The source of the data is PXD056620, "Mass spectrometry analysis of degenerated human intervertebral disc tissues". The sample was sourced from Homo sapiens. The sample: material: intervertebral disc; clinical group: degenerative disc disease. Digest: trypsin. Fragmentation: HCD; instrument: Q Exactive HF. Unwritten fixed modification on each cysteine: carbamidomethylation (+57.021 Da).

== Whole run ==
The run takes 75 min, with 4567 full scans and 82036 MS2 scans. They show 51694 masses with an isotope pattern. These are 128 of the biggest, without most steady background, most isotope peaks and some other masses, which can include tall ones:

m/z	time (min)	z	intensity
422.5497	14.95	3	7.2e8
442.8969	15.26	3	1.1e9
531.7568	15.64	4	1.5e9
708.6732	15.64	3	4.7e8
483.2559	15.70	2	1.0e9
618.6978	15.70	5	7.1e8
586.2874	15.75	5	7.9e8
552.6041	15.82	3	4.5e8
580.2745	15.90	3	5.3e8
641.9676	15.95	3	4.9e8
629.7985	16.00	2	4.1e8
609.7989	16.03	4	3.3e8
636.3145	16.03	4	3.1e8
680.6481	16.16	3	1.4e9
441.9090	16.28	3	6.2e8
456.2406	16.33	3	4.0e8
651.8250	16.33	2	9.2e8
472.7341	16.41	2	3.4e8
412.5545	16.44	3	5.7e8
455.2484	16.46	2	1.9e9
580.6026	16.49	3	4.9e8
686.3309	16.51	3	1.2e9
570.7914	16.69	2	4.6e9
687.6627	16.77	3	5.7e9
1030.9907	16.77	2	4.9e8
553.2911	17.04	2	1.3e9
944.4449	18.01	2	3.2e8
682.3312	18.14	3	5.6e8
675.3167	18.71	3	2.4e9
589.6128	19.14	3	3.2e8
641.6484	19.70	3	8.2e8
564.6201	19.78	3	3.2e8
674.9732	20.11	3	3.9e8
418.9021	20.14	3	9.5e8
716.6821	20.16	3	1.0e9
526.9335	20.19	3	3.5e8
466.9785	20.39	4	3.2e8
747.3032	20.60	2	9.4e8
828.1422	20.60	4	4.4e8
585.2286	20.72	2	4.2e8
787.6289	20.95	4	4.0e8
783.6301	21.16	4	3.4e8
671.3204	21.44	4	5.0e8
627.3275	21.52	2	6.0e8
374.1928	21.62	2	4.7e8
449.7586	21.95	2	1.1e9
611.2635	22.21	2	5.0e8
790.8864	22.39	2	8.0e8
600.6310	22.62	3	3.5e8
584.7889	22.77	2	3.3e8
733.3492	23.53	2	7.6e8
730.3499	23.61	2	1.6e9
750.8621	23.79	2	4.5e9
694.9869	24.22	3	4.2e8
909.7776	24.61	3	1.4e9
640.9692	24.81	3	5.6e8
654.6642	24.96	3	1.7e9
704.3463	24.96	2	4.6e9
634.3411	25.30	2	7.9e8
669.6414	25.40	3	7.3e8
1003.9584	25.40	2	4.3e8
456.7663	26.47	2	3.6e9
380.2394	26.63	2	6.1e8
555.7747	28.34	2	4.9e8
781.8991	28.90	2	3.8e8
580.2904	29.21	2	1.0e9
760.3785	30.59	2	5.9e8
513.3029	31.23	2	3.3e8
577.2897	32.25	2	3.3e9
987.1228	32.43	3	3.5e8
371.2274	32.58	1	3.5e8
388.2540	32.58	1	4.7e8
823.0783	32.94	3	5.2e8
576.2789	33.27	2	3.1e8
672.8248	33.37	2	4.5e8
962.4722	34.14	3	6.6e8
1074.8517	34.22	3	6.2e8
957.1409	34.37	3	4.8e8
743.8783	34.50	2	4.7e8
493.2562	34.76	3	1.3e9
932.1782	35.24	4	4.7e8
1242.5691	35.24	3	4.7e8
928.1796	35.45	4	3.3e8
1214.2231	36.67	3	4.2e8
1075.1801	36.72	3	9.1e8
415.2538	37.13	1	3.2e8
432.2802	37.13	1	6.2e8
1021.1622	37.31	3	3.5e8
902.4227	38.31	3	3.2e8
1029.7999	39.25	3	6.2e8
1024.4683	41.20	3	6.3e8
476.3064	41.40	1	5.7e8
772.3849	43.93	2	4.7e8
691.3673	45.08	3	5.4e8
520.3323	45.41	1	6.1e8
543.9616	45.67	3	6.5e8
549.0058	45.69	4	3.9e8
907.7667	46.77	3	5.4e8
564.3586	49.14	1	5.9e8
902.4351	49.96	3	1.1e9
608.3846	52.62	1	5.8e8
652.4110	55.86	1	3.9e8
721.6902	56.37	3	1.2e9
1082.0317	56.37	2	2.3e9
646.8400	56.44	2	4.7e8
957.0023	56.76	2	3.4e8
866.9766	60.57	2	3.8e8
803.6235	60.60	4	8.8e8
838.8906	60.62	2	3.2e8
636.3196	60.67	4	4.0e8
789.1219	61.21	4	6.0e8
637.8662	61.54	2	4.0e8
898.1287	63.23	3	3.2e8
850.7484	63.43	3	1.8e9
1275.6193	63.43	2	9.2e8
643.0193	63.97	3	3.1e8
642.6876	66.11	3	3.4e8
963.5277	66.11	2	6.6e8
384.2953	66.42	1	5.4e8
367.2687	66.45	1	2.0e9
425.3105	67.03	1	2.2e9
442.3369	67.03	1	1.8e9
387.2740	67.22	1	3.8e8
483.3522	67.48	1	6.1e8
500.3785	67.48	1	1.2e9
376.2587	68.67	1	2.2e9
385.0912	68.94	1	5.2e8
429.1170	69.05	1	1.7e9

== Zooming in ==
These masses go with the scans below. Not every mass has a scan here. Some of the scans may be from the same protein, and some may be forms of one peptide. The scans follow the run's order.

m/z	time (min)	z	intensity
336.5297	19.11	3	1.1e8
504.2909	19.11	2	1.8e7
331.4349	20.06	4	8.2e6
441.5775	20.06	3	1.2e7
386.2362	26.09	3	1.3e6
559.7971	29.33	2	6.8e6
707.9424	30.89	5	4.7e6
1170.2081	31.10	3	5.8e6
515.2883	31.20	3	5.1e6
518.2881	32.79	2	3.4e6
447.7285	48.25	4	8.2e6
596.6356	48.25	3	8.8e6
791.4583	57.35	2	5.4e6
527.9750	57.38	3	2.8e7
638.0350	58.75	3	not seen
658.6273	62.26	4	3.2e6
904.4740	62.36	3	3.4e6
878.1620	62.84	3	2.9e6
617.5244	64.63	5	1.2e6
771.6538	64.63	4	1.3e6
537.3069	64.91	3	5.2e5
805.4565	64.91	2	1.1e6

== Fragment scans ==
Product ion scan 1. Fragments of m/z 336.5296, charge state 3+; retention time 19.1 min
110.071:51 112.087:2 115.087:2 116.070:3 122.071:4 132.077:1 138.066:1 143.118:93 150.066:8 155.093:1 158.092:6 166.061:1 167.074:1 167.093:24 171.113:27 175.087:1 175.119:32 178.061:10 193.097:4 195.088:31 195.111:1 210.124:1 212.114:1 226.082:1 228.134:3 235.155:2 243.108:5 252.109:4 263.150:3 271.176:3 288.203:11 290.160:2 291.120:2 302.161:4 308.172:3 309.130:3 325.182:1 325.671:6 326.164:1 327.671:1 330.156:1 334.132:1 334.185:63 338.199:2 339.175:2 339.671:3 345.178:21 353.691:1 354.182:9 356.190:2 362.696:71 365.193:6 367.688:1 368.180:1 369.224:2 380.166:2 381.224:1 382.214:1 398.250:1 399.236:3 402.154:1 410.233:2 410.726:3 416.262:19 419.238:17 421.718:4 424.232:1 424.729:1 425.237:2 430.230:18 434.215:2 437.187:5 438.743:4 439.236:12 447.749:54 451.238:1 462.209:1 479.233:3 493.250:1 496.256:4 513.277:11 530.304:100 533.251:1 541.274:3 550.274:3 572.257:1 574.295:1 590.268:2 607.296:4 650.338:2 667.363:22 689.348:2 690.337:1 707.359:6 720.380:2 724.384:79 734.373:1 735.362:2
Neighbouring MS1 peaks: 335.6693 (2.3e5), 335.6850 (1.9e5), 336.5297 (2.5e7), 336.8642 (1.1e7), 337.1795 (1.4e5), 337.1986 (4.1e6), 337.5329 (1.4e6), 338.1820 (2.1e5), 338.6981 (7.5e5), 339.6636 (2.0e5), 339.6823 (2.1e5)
Matches:
#1 LGLGHNQIR - high, 99%
Source protein: Biglycan (BGN, P21810)
Identified fragments:
- 110.071: immonium H
- 112.087: immonium R-NH3
- 143.118: a2+
- 158.092: y1-NH3+
- 167.093: int GH-CO
- 171.113: b2+
- 175.119: y1+
- 195.088: int GH
- 228.134: int GLG
- 243.108: int NQ
- 252.109: int HN
- 271.176: y2-NH3+
- 288.203: y2+
- 308.172: int LGH
- 309.130: int GHN
- 325.671: y5-NH3++
- 334.185: y5++
- 354.182: y6-NH3++
- 356.190: int NQI
- 362.696: y6++
- 365.193: int GLGH
- 380.166: int HNQ
- 398.250: y3-H2O+
- 399.236: y3-NH3+
- 410.726: y7-NH3++
- 416.262: y3+
- 419.238: y7++
- 437.187: int GHNQ
- 439.236: y8-NH3++
- 447.749: y8++
- 493.250: int HNQI
- 513.277: y4-NH3+
- 530.304: y4+
- 650.338: y5-NH3+
- 667.363: y5+
- 707.359: y6-NH3+
- 720.380: b7+
- 724.384: y6+

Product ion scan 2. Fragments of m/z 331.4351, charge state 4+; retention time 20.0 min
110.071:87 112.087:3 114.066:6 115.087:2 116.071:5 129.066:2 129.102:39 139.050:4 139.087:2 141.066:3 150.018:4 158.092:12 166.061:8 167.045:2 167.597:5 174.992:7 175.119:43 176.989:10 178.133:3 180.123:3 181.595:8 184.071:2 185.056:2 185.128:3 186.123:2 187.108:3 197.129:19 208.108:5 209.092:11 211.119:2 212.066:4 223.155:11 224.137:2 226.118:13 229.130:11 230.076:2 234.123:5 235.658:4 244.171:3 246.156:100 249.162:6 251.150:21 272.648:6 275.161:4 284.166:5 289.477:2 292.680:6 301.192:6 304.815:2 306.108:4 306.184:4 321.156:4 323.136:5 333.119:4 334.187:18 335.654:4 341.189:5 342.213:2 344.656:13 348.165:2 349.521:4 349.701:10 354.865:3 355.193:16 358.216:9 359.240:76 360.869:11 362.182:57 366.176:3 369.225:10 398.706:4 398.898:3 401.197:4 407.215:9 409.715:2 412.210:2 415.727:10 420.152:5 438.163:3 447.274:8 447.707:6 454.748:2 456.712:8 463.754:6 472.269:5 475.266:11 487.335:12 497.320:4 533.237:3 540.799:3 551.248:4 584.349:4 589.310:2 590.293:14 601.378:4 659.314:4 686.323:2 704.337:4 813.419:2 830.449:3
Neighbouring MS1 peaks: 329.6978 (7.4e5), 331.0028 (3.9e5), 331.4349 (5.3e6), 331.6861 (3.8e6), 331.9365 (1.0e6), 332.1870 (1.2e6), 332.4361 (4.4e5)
Matches:
#1 ELHLDNNKLAR - high, 99%
Source protein: Biglycan (BGN, P21810)
Identified fragments:
- 110.071: immonium H
- 112.087: immonium R-NH3
- 158.092: y1-NH3+
- 175.119: y1+
- 180.123: y3++
- 181.595: b3-H2O++
- 185.128: int LA
- 223.155: int LH-CO
- 229.130: y2-NH3+
- 230.076: int DN
- 235.658: y4-NH3++
- 244.171: y4++
- 246.156: y2+
- 251.150: int LH
- 292.680: y5-NH3++
- 301.192: y5++
- 342.213: y3-NH3+
- 349.701: y6-NH3++
- 358.216: y6++
- 359.240: y3+
- 360.869: y9+++
- 362.182: b3-H2O+
- 366.176: int HLD
- 407.215: y7-NH3++
- 415.727: y7++
- 463.754: y8-NH3++
- 472.269: y8++
- 475.266: b4-H2O+
- 487.335: y4+
- 540.799: y9++
- 584.349: y5-NH3+
- 590.293: b5-H2O+
- 601.378: y5+
- 704.337: b6-H2O+
- 813.419: y7-NH3+
- 830.449: y7+

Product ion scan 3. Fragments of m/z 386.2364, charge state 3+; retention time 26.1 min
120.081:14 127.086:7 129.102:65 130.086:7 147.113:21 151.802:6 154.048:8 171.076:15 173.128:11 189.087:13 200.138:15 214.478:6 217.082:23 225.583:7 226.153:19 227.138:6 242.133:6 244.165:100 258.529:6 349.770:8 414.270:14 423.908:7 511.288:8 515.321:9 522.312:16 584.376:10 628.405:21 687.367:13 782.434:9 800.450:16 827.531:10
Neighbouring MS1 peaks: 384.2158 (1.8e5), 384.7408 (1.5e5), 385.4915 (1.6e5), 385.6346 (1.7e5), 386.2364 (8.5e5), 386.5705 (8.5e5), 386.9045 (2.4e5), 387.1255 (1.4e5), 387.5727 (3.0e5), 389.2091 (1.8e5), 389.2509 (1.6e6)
Matches:
#1 ISEAKLTGIPK - high, 99%
Source protein: Biglycan (BGN, P21810)
Identified fragments:
- 129.102: y1-H2O+
- 130.086: y1-NH3+
- 147.113: y1+
- 173.128: a2+
- 189.087: int SE-CO
- 200.138: int AK
- 217.082: int SE
- 226.153: y2-H2O+
- 227.138: y2-NH3+
- 244.165: y2+
- 414.270: y4+
- 511.288: b5-H2O+
- 515.321: y5+
- 522.312: y10++
- 628.405: y6+
- 782.434: b8-H2O+
- 800.450: b8+
- 827.531: y8+

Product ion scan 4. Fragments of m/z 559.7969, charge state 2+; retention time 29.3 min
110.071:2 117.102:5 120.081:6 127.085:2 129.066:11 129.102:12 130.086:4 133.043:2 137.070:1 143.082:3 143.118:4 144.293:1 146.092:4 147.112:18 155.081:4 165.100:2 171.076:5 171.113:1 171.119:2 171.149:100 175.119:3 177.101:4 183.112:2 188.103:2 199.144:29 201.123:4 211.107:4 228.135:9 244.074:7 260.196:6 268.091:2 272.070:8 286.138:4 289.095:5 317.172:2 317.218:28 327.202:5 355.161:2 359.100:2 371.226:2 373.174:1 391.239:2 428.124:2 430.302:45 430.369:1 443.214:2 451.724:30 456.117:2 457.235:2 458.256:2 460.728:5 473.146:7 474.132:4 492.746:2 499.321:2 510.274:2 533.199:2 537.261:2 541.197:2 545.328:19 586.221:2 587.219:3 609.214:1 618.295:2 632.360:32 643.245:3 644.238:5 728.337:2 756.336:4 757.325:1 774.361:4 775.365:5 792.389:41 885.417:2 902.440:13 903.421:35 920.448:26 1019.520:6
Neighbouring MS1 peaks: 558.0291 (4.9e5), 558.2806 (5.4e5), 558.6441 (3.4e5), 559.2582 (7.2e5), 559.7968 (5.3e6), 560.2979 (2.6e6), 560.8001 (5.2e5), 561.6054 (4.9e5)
Matches:
#1 VVQCSDLGLK - high, 99%
Source protein: Biglycan (BGN, P21810)
Identified fragments:
- 129.102: y1-H2O+
- 130.086: y1-NH3+
- 133.043: immonium C(cam)
- 143.118: int LG-CO
- 147.112: y1+
- 171.113: int LG
- 171.149: a2+
- 199.144: b2+
- 228.135: int VQ
- 260.196: y2+
- 286.138: int DLG
- 289.095: int QC
- 317.218: y3+
- 327.202: b3+
- 373.174: int SDLG
- 430.302: y4+
- 451.724: y8-H2O++
- 460.728: y8++
- 545.328: y5+
- 632.360: y6+
- 775.365: y7-NH3+
- 792.389: y7+
- 902.440: y8-H2O+
- 903.421: y8-NH3+
- 920.448: y8+
- 1019.520: y9+

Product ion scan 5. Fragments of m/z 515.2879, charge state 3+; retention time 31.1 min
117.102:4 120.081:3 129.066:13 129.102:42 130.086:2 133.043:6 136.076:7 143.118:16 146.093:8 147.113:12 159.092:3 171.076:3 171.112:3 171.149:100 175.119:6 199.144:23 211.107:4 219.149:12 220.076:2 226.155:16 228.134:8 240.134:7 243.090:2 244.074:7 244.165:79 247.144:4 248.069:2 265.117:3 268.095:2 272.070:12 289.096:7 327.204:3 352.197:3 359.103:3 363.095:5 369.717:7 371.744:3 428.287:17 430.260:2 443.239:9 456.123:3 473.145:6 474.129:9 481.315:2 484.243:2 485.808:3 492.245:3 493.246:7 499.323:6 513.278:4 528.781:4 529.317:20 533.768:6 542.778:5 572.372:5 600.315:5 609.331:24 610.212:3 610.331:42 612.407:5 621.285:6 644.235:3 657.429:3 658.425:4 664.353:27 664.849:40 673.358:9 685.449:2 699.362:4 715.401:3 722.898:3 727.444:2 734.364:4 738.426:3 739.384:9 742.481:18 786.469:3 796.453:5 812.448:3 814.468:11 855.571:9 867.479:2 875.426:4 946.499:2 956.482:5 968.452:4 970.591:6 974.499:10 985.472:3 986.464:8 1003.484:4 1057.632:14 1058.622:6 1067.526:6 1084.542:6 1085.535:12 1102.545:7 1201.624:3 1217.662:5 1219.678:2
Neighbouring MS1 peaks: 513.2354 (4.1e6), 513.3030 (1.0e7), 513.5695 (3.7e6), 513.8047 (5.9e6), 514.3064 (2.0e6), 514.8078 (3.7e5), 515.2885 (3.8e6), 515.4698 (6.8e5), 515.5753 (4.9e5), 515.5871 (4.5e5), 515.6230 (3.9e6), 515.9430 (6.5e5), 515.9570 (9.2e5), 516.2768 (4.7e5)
Relative to scan 4, the neutral mass is about 425.26 Da heavier. The peaks in common include scan 4's b2+, b3+ and y1+. Moved by the same mass: that scan's y2+ to 685.449 (y6+ here), y3+ to 742.481 (y7+ here), y4+ to 855.571 (y8+ here), y5+ to 970.591 (y9+ here), y6+ to 1057.632 (y10+ here).
Matches:
#1 VVQCSDLGLK(me)SVPK - fairly high, 90%
Source protein: Biglycan (BGN, P21810)
Identified fragments:
- 129.102: y1-H2O+
- 130.086: y1-NH3+
- 133.043: immonium C(cam)
- 143.118: int LG-CO
- 147.113: y1+
- 171.112: int LG
- 171.149: a2+
- 199.144: b2+
- 220.076: int CS-CO
- 226.155: y2-H2O+
- 228.134: int VQ
- 244.165: y2+
- 248.069: int CS
- 289.096: int QC
- 327.204: b3+
- 363.095: int CSD
- 371.744: y7++
- 428.287: y8++
- 430.260: y4+
- 485.808: y9++
- 529.317: y10++
- 572.372: y5+
- 600.315: y11-H2O++
- 609.331: y11++
- 664.353: y12-H2O++
- 664.849: y12-NH3++
- 673.358: y12++
- 685.449: y6+
- 722.898: y13++
- 742.481: y7+
- 855.571: y8+
- 970.591: y9+
- 1057.632: y10+
- 1201.624: b11+
- 1217.662: y11+

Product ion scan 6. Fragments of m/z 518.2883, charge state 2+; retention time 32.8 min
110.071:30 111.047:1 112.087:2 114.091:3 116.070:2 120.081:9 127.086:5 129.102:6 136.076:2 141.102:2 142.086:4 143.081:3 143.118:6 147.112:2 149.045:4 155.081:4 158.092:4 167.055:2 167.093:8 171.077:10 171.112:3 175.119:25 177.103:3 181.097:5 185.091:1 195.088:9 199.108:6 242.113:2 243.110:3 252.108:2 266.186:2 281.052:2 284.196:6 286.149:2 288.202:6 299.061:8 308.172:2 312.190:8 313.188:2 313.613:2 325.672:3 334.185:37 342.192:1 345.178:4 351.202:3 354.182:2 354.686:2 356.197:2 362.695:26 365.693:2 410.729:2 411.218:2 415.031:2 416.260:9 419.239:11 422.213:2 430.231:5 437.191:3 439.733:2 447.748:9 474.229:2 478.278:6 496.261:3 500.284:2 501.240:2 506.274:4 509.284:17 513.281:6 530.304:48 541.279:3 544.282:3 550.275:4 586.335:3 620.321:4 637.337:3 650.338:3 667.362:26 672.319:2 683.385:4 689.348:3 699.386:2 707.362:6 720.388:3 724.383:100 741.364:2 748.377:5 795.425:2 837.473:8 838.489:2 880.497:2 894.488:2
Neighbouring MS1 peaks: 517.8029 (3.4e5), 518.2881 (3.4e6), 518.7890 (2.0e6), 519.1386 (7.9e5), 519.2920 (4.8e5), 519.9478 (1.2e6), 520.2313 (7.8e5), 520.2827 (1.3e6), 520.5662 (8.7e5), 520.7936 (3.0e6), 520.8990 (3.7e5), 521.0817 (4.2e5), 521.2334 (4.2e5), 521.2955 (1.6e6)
Against scan 1, the neutral mass is about 28.00 Da heavier. Shared peaks include that scan's y3+, y4+, y5+, y5++, y6+, y6++, y7++ and y8++. Shifted by that mass: scan 1's b2+ to 199.108, b7+ to 748.377.
Matches:
#1 (fo)-LGLGHNQIR - fairly high, 90%
Source protein: Biglycan (BGN, P21810)
Identified fragments:
- 110.071: immonium H
- 112.087: immonium R-NH3
- 114.091: a1+
- 142.086: b1+
- 158.092: y1-NH3+
- 167.093: int GH-CO
- 171.112: a2+
- 175.119: y1+
- 181.097: b2-H2O+
- 195.088: int GH
- 199.108: b2+
- 243.110: int NQ
- 252.108: int HN
- 284.196: a3+
- 288.202: y2+
- 308.172: int LGH
- 312.190: b3+
- 325.672: y5-NH3++
- 334.185: y5++
- 351.202: b4-H2O+
- 354.182: y6-NH3++
- 362.695: y6++
- 410.729: y7-NH3++
- 416.260: y3+
- 419.239: y7++
- 422.213: int LGHN
- 437.191: int GHNQ
- 447.748: y8++
- 478.278: a5+
- 506.274: b5+
- 509.284: p-H2O++
- 513.281: y4-NH3+
- 530.304: y4+
- 620.321: b6+
- 650.338: y5-NH3+
- 667.362: y5+
- 707.362: y6-NH3+
- 724.383: y6+
- 748.377: b7+
- 837.473: y7+
- 894.488: y8+

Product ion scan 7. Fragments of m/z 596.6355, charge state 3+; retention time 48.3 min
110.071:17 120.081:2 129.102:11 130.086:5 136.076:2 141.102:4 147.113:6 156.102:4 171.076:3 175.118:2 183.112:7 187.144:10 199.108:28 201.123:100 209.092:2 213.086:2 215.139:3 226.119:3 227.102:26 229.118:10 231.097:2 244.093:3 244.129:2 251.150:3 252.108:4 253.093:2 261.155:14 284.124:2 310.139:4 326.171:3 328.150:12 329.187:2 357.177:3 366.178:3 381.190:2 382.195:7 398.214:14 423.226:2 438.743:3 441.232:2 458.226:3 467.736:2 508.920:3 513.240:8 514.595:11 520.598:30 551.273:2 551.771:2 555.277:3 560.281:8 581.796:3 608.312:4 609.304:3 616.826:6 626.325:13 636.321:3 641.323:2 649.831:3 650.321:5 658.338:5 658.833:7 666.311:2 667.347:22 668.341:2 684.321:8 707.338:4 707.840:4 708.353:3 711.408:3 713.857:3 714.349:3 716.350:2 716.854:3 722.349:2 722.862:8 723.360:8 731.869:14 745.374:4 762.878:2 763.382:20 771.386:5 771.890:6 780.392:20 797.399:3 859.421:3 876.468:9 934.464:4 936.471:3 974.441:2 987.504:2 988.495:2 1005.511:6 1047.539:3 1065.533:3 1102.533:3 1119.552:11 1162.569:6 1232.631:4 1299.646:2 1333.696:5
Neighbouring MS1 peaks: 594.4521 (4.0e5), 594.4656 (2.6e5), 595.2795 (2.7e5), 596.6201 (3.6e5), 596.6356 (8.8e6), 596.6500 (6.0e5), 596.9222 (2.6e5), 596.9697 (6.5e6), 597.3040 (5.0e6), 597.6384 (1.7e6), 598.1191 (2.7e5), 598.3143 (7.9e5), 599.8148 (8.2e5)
Matches:
#1 DLPETLNELHLDHNK - high, 99%
Source protein: Biglycan (BGN, P21810)
Identified fragments:
- 110.071: immonium H
- 129.102: y1-H2O+
- 130.086: y1-NH3+
- 147.113: y1+
- 187.144: int TL-CO
- 199.108: int PE-CO
- 201.123: a2+
- 209.092: int PE-H2O
- 213.086: int ET-H2O
- 215.139: int TL
- 227.102: int PE
- 229.118: b2+
- 231.097: int ET
- 244.093: int NE
- 244.129: y2-NH3+
- 251.150: int LH
- 252.108: int HN
- 253.093: int DH
- 261.155: y2+
- 310.139: int PET-H2O
- 326.171: b3+
- 328.150: int PET
- 357.177: int LNE
- 366.178: int HLD
- 381.190: y3-NH3+
- 382.195: y6++
- 398.214: y3+
- 438.743: y7++
- 441.232: int LPET
- 458.226: int ETLN
- 513.240: y4+
- 520.598: y13+++
- 551.273: y9-H2O++
- 551.771: y9-NH3++
- 555.277: int PETLN
- 560.281: y9++
- 581.796: b10++
- 608.312: y5-H2O+
- 609.304: y5-NH3+
- 616.826: y10++
- 626.325: y5+
- 658.338: y11-H2O++
- 658.833: y11-NH3++
- 667.347: y11++
- 684.321: int PETLNE
- 722.862: y12-H2O++
- 723.360: y12-NH3++
- 731.869: y12++
- 745.374: y6-H2O+
- 763.382: y6+
- 771.386: y13-H2O++
- 771.890: y13-NH3++
- 780.392: y13++
- 876.468: y7+
- 987.504: y8-H2O+
- 988.495: y8-NH3+
- 1005.511: y8+
- 1102.533: y9-NH3+
- 1119.552: y9+
- 1162.569: b10+
- 1232.631: y10+
- 1333.696: y11+

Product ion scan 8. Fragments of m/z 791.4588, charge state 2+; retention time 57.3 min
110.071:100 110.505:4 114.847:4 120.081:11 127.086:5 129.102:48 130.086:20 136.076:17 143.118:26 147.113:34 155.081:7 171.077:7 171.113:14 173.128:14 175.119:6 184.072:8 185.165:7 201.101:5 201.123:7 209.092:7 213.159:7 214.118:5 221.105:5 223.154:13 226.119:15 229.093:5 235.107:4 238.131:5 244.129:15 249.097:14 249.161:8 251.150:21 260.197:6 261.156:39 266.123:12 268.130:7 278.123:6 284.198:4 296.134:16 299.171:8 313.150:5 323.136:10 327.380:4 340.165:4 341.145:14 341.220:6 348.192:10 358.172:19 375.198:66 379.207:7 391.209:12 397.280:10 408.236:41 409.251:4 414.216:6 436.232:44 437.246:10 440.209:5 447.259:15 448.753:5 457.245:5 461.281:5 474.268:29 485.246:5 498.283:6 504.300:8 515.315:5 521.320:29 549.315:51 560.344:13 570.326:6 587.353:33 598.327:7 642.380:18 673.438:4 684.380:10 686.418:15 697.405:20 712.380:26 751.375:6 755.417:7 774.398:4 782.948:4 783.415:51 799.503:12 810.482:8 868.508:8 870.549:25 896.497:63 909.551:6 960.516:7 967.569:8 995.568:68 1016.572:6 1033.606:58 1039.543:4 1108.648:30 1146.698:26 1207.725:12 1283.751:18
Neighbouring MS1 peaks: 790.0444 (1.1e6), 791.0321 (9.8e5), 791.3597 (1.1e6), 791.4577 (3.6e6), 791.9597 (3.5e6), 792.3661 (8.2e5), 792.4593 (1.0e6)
Matches:
#1 GLQHLYALVLVNNK - high, 99%
Source protein: Biglycan (BGN, P21810)
Identified fragments:
- 110.071: immonium H
- 129.102: y1-H2O+
- 130.086: y1-NH3+
- 136.076: immonium Y
- 143.118: a2+
- 147.113: y1+
- 171.113: b2+
- 185.165: int LV-CO
- 213.159: int LV
- 214.118: int VN
- 223.154: int HL-CO
- 229.093: int NN
- 235.107: int YA
- 238.131: int QH-CO
- 244.129: y2-NH3+
- 251.150: int HL
- 261.156: y2+
- 266.123: int QH
- 284.198: int ALV
- 299.171: b3+
- 348.192: int LYA
- 358.172: y3-NH3+
- 375.198: y3+
- 379.207: int LQH
- 397.280: int ALVL
- 408.236: a4+
- 414.216: int HLY
- 436.232: b4+
- 447.259: int YALV
- 448.753: b8++
- 457.245: y4-NH3+
- 474.268: y4+
- 498.283: b9++
- 521.320: a5+
- 549.315: b5+
- 570.326: y5-NH3+
- 587.353: y5+
- 642.380: y11++
- 684.380: a6+
- 686.418: y6+
- 712.380: b6+
- 755.417: a7+
- 782.948: p-NH3++
- 783.415: b7+
- 799.503: y7+
- 868.508: a8+
- 870.549: y8+
- 896.497: b8+
- 967.569: a9+
- 995.568: b9+
- 1016.572: y9-NH3+
- 1033.606: y9+
- 1108.648: b10+
- 1146.698: y10+
- 1207.725: b11+
- 1283.751: y11+

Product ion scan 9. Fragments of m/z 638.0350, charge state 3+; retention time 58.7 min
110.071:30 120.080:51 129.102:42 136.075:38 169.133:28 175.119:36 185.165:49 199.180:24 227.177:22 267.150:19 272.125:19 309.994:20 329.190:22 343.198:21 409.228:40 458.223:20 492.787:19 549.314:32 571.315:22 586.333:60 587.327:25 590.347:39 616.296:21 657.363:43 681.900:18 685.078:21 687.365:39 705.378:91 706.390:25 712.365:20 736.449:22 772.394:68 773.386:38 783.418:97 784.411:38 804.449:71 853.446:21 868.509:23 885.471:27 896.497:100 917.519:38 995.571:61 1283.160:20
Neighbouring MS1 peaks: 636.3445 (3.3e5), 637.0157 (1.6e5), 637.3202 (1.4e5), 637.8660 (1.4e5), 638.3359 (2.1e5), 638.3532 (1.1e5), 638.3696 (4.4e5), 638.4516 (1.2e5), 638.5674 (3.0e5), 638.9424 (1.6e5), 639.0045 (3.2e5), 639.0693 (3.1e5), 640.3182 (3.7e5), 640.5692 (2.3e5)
Relative to scan 8, this peptide measures about 330.18 Da heavier. Shared peaks include scan 8's b5+, b6+, b7+, b8+ and b9+. Shifted by that mass: that scan's y3+ to 705.378 (y6+ here), y4+ to 804.449 (y7+ here), y5+ to 917.519 (y8+ here).
Matches:
#1 GLQHLYALVLVN(deam)N(deam)KISK - high, 98%
Source protein: Biglycan (BGN, P21810)
Identified fragments:
- 110.071: immonium H
- 129.102: y1-H2O+
- 136.075: immonium Y
- 458.223: int VN(deam)N(deam)K
- 549.314: b5+
- 590.347: y5+
- 687.365: y6-H2O+
- 705.378: y6+
- 712.365: b6+
- 783.418: b7+
- 804.449: y7+
- 868.509: a8+
- 896.497: b8+
- 917.519: y8+
- 995.571: b9+

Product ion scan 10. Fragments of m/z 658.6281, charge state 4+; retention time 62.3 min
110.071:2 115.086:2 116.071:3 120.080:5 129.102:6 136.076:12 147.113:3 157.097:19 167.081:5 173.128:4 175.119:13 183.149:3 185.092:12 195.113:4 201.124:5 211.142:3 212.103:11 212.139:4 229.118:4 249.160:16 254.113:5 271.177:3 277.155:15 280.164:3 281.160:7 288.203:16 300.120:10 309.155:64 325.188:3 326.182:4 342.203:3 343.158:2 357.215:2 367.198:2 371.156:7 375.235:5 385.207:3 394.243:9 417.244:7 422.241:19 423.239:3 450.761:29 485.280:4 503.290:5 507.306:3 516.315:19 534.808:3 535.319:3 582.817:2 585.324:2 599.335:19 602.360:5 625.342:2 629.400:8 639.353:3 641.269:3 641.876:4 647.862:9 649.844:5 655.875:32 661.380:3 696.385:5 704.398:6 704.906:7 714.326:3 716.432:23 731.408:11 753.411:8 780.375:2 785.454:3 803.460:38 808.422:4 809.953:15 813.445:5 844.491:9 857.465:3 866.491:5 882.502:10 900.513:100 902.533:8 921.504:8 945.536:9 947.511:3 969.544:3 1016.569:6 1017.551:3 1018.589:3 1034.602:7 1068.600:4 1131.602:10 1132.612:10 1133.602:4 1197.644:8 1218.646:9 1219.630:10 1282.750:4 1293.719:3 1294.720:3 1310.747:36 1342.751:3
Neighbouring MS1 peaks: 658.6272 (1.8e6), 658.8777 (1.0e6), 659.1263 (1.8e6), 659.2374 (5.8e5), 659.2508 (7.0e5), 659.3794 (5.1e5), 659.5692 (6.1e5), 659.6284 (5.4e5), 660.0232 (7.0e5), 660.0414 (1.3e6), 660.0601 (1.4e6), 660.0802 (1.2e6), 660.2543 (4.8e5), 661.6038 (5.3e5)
Matches:
#1 LYISKNHLVEIPPNLPSSLVELR - high, 99%
Source protein: Biglycan (BGN, P21810)
Identified fragments:
- 110.071: immonium H
- 136.076: immonium Y
- 157.097: int PS-CO
- 167.081: int PS-H2O
- 173.128: int IS-CO
- 175.119: y1+
- 183.149: int IP-CO
- 185.092: int PS
- 195.113: int PP
- 201.124: int IS
- 211.142: int IP
- 212.103: int PN
- 229.118: int VE
- 249.160: a2+
- 271.177: y2-NH3+
- 277.155: b2+
- 288.203: y2+
- 309.155: int PPN
- 325.188: int PNL
- 342.203: int LVE
- 385.207: int LPSS
- 417.244: y3+
- 422.241: int IPPN
- 450.761: y8++
- 485.280: b8++
- 507.306: y9++
- 516.315: y4+
- 534.808: b9++
- 599.335: b10++
- 629.400: y5+
- 639.353: b17+++
- 655.875: b11++
- 661.380: y12++
- 704.398: b12++
- 704.906: b12++ isotope
- 716.432: y6+
- 785.454: y7-H2O+
- 803.460: y7+
- 809.953: b14++
- 866.491: b15++
- 882.502: y8-H2O+
- 900.513: y8+
- 969.544: b8+
- 1282.750: a11+
- 1293.719: b11-NH3+
- 1294.720: b11-NH3+ isotope
- 1310.747: b11+

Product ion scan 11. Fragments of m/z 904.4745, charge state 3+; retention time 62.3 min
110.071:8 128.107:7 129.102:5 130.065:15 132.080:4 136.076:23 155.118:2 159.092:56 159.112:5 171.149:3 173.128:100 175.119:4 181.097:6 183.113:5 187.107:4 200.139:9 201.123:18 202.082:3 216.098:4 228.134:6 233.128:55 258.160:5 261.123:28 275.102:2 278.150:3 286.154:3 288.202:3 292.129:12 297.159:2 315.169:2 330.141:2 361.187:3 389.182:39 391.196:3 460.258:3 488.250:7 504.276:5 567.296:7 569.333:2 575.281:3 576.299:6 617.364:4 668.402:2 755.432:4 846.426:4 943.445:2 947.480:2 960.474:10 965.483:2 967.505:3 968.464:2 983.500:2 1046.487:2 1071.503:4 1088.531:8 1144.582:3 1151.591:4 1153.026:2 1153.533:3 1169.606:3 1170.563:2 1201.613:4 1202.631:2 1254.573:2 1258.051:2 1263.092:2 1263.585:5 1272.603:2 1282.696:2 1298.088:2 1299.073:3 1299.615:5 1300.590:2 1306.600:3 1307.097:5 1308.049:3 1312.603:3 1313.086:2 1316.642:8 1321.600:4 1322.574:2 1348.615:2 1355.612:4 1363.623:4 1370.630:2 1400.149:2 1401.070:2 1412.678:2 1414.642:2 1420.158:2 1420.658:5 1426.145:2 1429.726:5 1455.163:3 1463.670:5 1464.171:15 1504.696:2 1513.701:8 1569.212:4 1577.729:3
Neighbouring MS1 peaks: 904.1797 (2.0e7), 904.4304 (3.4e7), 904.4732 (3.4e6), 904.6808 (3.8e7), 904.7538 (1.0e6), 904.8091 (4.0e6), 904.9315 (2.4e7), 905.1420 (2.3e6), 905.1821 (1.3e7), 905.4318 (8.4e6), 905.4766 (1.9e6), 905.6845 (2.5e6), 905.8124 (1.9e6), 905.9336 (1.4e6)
Matches:
#1 SVPK(me)EISPDTTLLDLQNNDISELR - very low, 25%
Source protein: Biglycan (BGN, P21810), if the peptide is right
Identified fragments:
- 159.112: a2+
- 175.119: y1+
- 187.107: b2+
- 288.202: y2+
- 504.276: y4+
- 576.299: b11-H2O++
- 617.364: y5+
- 668.402: b6+
- 755.432: b7+
- 846.426: y7+
- 943.445: y8-NH3+
- 960.474: y8+
- 967.505: b9+
- 1071.503: y9-NH3+
- 1088.531: y9+
- 1151.591: b11-H2O+
- 1169.606: b11+
- 1201.613: y10+
- 1282.696: b12+
- 1299.615: y11-NH3+
- 1316.642: y11+
- 1429.726: y12+

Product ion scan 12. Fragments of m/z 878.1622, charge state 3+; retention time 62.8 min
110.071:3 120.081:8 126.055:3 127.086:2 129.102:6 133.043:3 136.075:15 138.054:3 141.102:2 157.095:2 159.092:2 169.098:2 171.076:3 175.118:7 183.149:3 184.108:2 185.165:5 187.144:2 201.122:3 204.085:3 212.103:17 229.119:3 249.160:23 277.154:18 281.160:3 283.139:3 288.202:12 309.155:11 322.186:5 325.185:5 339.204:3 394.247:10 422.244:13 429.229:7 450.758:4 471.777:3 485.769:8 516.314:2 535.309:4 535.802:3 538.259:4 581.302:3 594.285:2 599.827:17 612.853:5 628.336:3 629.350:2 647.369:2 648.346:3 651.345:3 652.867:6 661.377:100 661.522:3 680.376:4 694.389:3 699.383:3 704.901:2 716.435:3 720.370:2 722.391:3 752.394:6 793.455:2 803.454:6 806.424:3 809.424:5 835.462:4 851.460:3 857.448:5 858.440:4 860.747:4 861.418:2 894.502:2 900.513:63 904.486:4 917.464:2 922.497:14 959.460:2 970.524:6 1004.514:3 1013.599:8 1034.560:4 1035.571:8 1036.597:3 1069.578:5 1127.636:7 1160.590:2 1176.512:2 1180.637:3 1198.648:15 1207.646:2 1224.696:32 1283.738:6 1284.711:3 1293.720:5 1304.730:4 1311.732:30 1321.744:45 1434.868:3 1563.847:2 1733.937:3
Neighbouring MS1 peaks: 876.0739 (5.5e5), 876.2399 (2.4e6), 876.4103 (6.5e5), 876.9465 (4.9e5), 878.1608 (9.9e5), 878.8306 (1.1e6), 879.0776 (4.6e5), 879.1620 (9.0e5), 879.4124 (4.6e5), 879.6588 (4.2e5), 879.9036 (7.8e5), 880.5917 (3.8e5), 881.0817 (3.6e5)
Against scan 10, this peptide measures about 0.98 Da heavier. The peaks in common include scan 10's y1+, y2+, y4+, y6+, y7+, y8+, y8++ and y12++. Shifted by that mass, divided by the ion's charge: scan 10's b8+ to 970.524, b8++ to 485.769, b9++ to 535.309, b10++ to 599.827, b11+ to 1311.732.
Matches:
#1 LYISKN(deam)HLVEIPPNLPSSLVELR - fairly high, 90%
Source protein: Biglycan (BGN, P21810)
Identified fragments:
- 110.071: immonium H
- 136.075: immonium Y
- 175.118: y1+
- 184.108: int PN-CO
- 201.122: int IS
- 212.103: int PN
- 229.119: int VE
- 249.160: a2+
- 277.154: b2+
- 288.202: y2+
- 309.155: int PPN
- 325.185: int PNL
- 429.229: b7++
- 450.758: y8++
- 485.769: b8++
- 516.314: y4+
- 535.309: b9++
- 599.827: b10++
- 612.853: y11++
- 647.369: b11-H2O++
- 652.867: y12-NH3++
- 661.377: y12++
- 704.901: b12++
- 716.435: y6+
- 803.454: y7+
- 857.448: b7+
- 900.513: y8+
- 970.524: b8+
- 1013.599: y9+
- 1127.636: y10+
- 1180.637: b10-H2O+
- 1198.648: b10+
- 1207.646: y11-NH3+
- 1224.696: y11+
- 1283.738: a11+
- 1293.720: b11-H2O+
- 1304.730: y12-NH3+
- 1311.732: b11+
- 1321.744: y12+
- 1563.847: y14+

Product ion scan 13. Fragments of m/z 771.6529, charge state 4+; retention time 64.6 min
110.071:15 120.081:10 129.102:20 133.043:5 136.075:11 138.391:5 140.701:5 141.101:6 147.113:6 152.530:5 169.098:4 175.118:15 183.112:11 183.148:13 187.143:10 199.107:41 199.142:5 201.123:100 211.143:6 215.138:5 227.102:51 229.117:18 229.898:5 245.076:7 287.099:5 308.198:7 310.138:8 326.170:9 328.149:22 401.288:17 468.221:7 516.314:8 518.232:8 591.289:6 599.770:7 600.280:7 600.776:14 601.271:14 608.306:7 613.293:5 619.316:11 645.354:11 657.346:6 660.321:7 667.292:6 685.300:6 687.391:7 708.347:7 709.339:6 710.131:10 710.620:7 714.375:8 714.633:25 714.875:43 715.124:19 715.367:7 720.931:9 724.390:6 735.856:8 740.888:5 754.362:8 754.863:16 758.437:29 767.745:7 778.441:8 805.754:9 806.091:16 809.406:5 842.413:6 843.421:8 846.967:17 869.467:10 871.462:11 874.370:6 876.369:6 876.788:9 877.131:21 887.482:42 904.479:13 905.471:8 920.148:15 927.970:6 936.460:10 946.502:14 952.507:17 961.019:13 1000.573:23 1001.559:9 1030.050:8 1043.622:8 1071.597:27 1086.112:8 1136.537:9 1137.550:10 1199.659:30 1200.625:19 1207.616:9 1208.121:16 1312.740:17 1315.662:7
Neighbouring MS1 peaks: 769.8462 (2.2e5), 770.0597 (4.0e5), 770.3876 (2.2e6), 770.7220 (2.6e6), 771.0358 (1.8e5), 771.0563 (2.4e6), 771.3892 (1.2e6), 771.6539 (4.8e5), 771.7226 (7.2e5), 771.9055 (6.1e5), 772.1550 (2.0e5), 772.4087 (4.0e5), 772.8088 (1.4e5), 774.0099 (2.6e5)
Relative to scan 7, the neutral mass is about 1295.70 Da heavier. Recurring here: scan 7's b2+ and b3+. Shifted by that mass, divided by the ion's charge: scan 7's y9++ to 1208.121 (y20++ here), y13+++ to 952.507 (y24+++ here).
Matches:
#1 DLPETLN(deam)ELHLDHN(deam)KIQAIELEDLLR - fairly high, 90%
Source protein: Biglycan (BGN, P21810)
Identified fragments:
- 110.071: immonium H
- 175.118: y1+
- 183.148: int LP-CO
- 187.143: int TL-CO
- 199.107: int PE-CO
- 201.123: a2+
- 211.143: int LP
- 215.138: int TL
- 227.102: int PE
- 229.117: b2+
- 245.076: int N(deam)E
- 310.138: int PET-H2O
- 326.170: b3+
- 328.149: int PET
- 401.288: y3+
- 516.314: y4+
- 591.289: b15+++
- 645.354: y5+
- 685.300: int PETLN(deam)E
- 720.931: y12++
- 724.390: y18+++
- 758.437: y6+
- 778.441: y13++
- 805.754: y20+++
- 806.091: y20+++ isotope
- 846.967: y14++
- 869.467: y7-H2O+
- 877.131: y22+++
- 887.482: y7+
- 904.479: y15++
- 920.148: y23+++
- 952.507: y24+++
- 961.019: y16++
- 1000.573: y8+
- 1071.597: y9+
- 1199.659: y10+
- 1208.121: y20++
- 1312.740: y11+

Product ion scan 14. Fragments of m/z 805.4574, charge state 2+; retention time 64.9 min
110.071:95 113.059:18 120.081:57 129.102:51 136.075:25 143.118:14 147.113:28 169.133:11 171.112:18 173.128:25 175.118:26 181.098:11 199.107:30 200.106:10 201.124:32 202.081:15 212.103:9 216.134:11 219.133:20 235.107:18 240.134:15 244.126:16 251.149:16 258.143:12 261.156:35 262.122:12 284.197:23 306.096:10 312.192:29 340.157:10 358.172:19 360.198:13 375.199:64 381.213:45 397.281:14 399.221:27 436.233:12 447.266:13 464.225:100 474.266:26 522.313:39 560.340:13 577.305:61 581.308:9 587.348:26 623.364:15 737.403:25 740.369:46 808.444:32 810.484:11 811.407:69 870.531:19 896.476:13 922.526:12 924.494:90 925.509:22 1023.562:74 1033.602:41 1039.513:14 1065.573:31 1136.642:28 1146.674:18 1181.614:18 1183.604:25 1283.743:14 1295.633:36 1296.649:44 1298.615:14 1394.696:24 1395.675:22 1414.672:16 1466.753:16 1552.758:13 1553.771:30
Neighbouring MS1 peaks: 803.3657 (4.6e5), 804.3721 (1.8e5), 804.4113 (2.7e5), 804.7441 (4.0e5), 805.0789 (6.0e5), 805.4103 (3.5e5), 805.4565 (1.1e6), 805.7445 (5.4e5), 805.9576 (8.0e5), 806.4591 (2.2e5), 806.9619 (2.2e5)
Relative to scan 8, the neutral mass is about 28.00 Da heavier. Recurring here: that scan's y2+, y3+, y4+, y5+, y8+, y9+, y10+ and y11+. Shifted by that mass: scan 8's b2+ to 199.107, b4+ to 464.225, b5+ to 577.305, b6+ to 740.369, b7+ to 811.407.
Matches:
#1 (fo)-GLQHLYALVLVNNK - medium, 80%
Source protein: Biglycan (BGN, P21810), if the peptide is right
Identified fragments:
- 110.071: immonium H
- 129.102: y1-H2O+
- 136.075: immonium Y
- 147.113: y1+
- 171.112: a2+
- 181.098: b2-H2O+
- 199.107: b2+
- 235.107: int YA
- 244.126: y2-NH3+
- 251.149: int HL
- 261.156: y2+
- 284.197: int ALV
- 358.172: y3-NH3+
- 375.199: y3+
- 397.281: int ALVL
- 436.233: a4+
- 464.225: b4+
- 474.266: y4+
- 577.305: b5+
- 587.348: y5+
- 740.369: b6+
- 811.407: b7+
- 870.531: y8+
- 924.494: b8+
- 1023.562: b9+
- 1033.602: y9+
- 1136.642: b10+
- 1146.674: y10+
- 1283.743: y11+

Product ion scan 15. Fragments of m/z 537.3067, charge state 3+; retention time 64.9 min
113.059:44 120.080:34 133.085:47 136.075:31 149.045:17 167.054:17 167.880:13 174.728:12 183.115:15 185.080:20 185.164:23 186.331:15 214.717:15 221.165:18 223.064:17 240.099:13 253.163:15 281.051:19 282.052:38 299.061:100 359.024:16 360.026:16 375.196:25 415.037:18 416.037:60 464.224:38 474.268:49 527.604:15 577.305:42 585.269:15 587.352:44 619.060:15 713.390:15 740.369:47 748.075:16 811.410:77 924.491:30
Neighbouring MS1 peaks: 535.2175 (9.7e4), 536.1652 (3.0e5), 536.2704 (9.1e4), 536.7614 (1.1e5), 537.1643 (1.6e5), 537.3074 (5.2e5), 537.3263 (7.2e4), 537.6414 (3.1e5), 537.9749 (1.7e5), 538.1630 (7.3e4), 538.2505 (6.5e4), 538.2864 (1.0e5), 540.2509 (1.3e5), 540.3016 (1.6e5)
Relative to scan 8, the neutral mass is about 28.00 Da heavier. Recurring here: that scan's y3+, y4+ and y5+. Shifted by that mass: that scan's b4+ to 464.224, b5+ to 577.305, b6+ to 740.369, b7+ to 811.410, b8+ to 924.491.
Matches:
#1 (fo)-GLQHLYALVLVNNK - fairly high, 85%
Source protein: Biglycan (BGN, P21810)
Identified fragments:
- 136.075: immonium Y
- 375.196: y3+
- 464.224: b4+
- 474.268: y4+
- 577.305: b5+
- 587.352: y5+
- 740.369: b6+
- 811.410: b7+
- 924.491: b8+

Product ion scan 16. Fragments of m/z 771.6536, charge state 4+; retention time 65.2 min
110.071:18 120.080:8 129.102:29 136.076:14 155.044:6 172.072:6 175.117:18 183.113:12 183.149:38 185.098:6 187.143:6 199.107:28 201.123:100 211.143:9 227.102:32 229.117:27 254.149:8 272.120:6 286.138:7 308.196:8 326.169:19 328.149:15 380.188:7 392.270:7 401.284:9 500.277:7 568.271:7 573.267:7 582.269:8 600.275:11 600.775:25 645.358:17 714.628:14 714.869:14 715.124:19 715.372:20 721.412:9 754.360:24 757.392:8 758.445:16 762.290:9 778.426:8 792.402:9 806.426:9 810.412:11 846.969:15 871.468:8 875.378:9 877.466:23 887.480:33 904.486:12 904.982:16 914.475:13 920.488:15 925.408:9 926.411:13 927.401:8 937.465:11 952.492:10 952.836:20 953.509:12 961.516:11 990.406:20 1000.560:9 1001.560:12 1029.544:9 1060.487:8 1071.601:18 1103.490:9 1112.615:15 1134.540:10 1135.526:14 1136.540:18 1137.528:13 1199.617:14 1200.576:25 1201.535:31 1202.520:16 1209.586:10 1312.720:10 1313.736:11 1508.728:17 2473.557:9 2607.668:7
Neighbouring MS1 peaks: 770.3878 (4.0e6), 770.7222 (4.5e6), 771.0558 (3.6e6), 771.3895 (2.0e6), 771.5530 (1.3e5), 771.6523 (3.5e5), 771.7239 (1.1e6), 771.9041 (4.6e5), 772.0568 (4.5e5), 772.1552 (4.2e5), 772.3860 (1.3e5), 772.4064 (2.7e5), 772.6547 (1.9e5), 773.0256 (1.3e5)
Same precursor as scan 13. A modification may sit on another residue here, which would move the fragments between the two sites. The peaks in common include that scan's y6+, y7+, y8+, y9+, y13++, y14++, y15++ and y24+++.
Matches:
#1 DLPETLN(deam)ELHLDHNKIQ(deam)AIELEDLLR - medium, 65%
#2 DLPETLN(deam)ELHLDHN(deam)KIQAIELEDLLR - very low, 20%
The peaks do not settle the modification site.
Source protein: Biglycan (BGN, P21810)
Identified fragments for the first candidate:
- 110.071: immonium H
- 175.117: y1+
- 201.123: a2+
- 229.117: b2+
- 326.169: b3+
- 328.149: int PET
- 380.188: int ELH
- 401.284: y3+
- 573.267: b10-H2O++
- 645.358: y5+
- 721.412: y12++
- 758.445: y6+
- 778.426: y13++
- 846.969: y14++
- 887.480: y7+
- 904.486: y15++
- 904.982: y15++ isotope
- 952.492: y24+++
- 1000.560: y8+
- 1029.544: y17++
- 1071.601: y9+
- 1199.617: y20-NH3++
- 1313.736: y11+

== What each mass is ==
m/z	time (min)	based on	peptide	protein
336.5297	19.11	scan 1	LGLGHNQIR	BGN
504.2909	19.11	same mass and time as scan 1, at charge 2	LGLGHNQIR	BGN
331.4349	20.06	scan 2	ELHLDNNKLAR	BGN
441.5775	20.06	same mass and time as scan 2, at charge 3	ELHLDNNKLAR	BGN
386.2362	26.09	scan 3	ISEAKLTGIPK	BGN
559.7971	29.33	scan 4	VVQCSDLGLK	BGN
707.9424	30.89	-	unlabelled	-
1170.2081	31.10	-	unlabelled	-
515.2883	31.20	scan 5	VVQCSDLGLK(me)SVPK	BGN
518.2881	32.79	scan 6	(fo)-LGLGHNQIR	BGN
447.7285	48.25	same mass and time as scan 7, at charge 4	DLPETLNELHLDHNK	BGN
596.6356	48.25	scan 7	DLPETLNELHLDHNK	BGN
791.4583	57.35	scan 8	GLQHLYALVLVNNK	BGN
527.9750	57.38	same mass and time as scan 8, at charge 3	GLQHLYALVLVNNK	BGN
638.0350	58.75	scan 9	GLQHLYALVLVN(deam)N(deam)KISK	BGN
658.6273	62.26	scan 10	LYISKNHLVEIPPNLPSSLVELR	BGN
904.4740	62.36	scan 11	SVPK(me)EISPDTTLLDLQNNDISELR (only a guess)	BGN, if the peptide is right
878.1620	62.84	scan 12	LYISKN(deam)HLVEIPPNLPSSLVELR	BGN
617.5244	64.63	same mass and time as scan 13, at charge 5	DLPETLN(deam)ELHLDHN(deam)KIQAIELEDLLR	BGN
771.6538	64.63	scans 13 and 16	DLPETLN(deam)ELHLDHN(deam)KIQAIELEDLLR	BGN
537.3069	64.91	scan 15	(fo)-GLQHLYALVLVNNK	BGN
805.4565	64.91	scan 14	(fo)-GLQHLYALVLVNNK (uncertain)	BGN, if the peptide is right

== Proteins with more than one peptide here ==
- Scans 1, 2, 3, 4, 5, 6, 7, 8, 9, 10, 12, 13, 15 and 16: 10 peptides of Biglycan (BGN, P21810). These scans cover residues 73-86, 112-128, 143-165, 215-251, 258-266 and 281-291 of its 368 residues. Scans 11 and 14 may belong here too.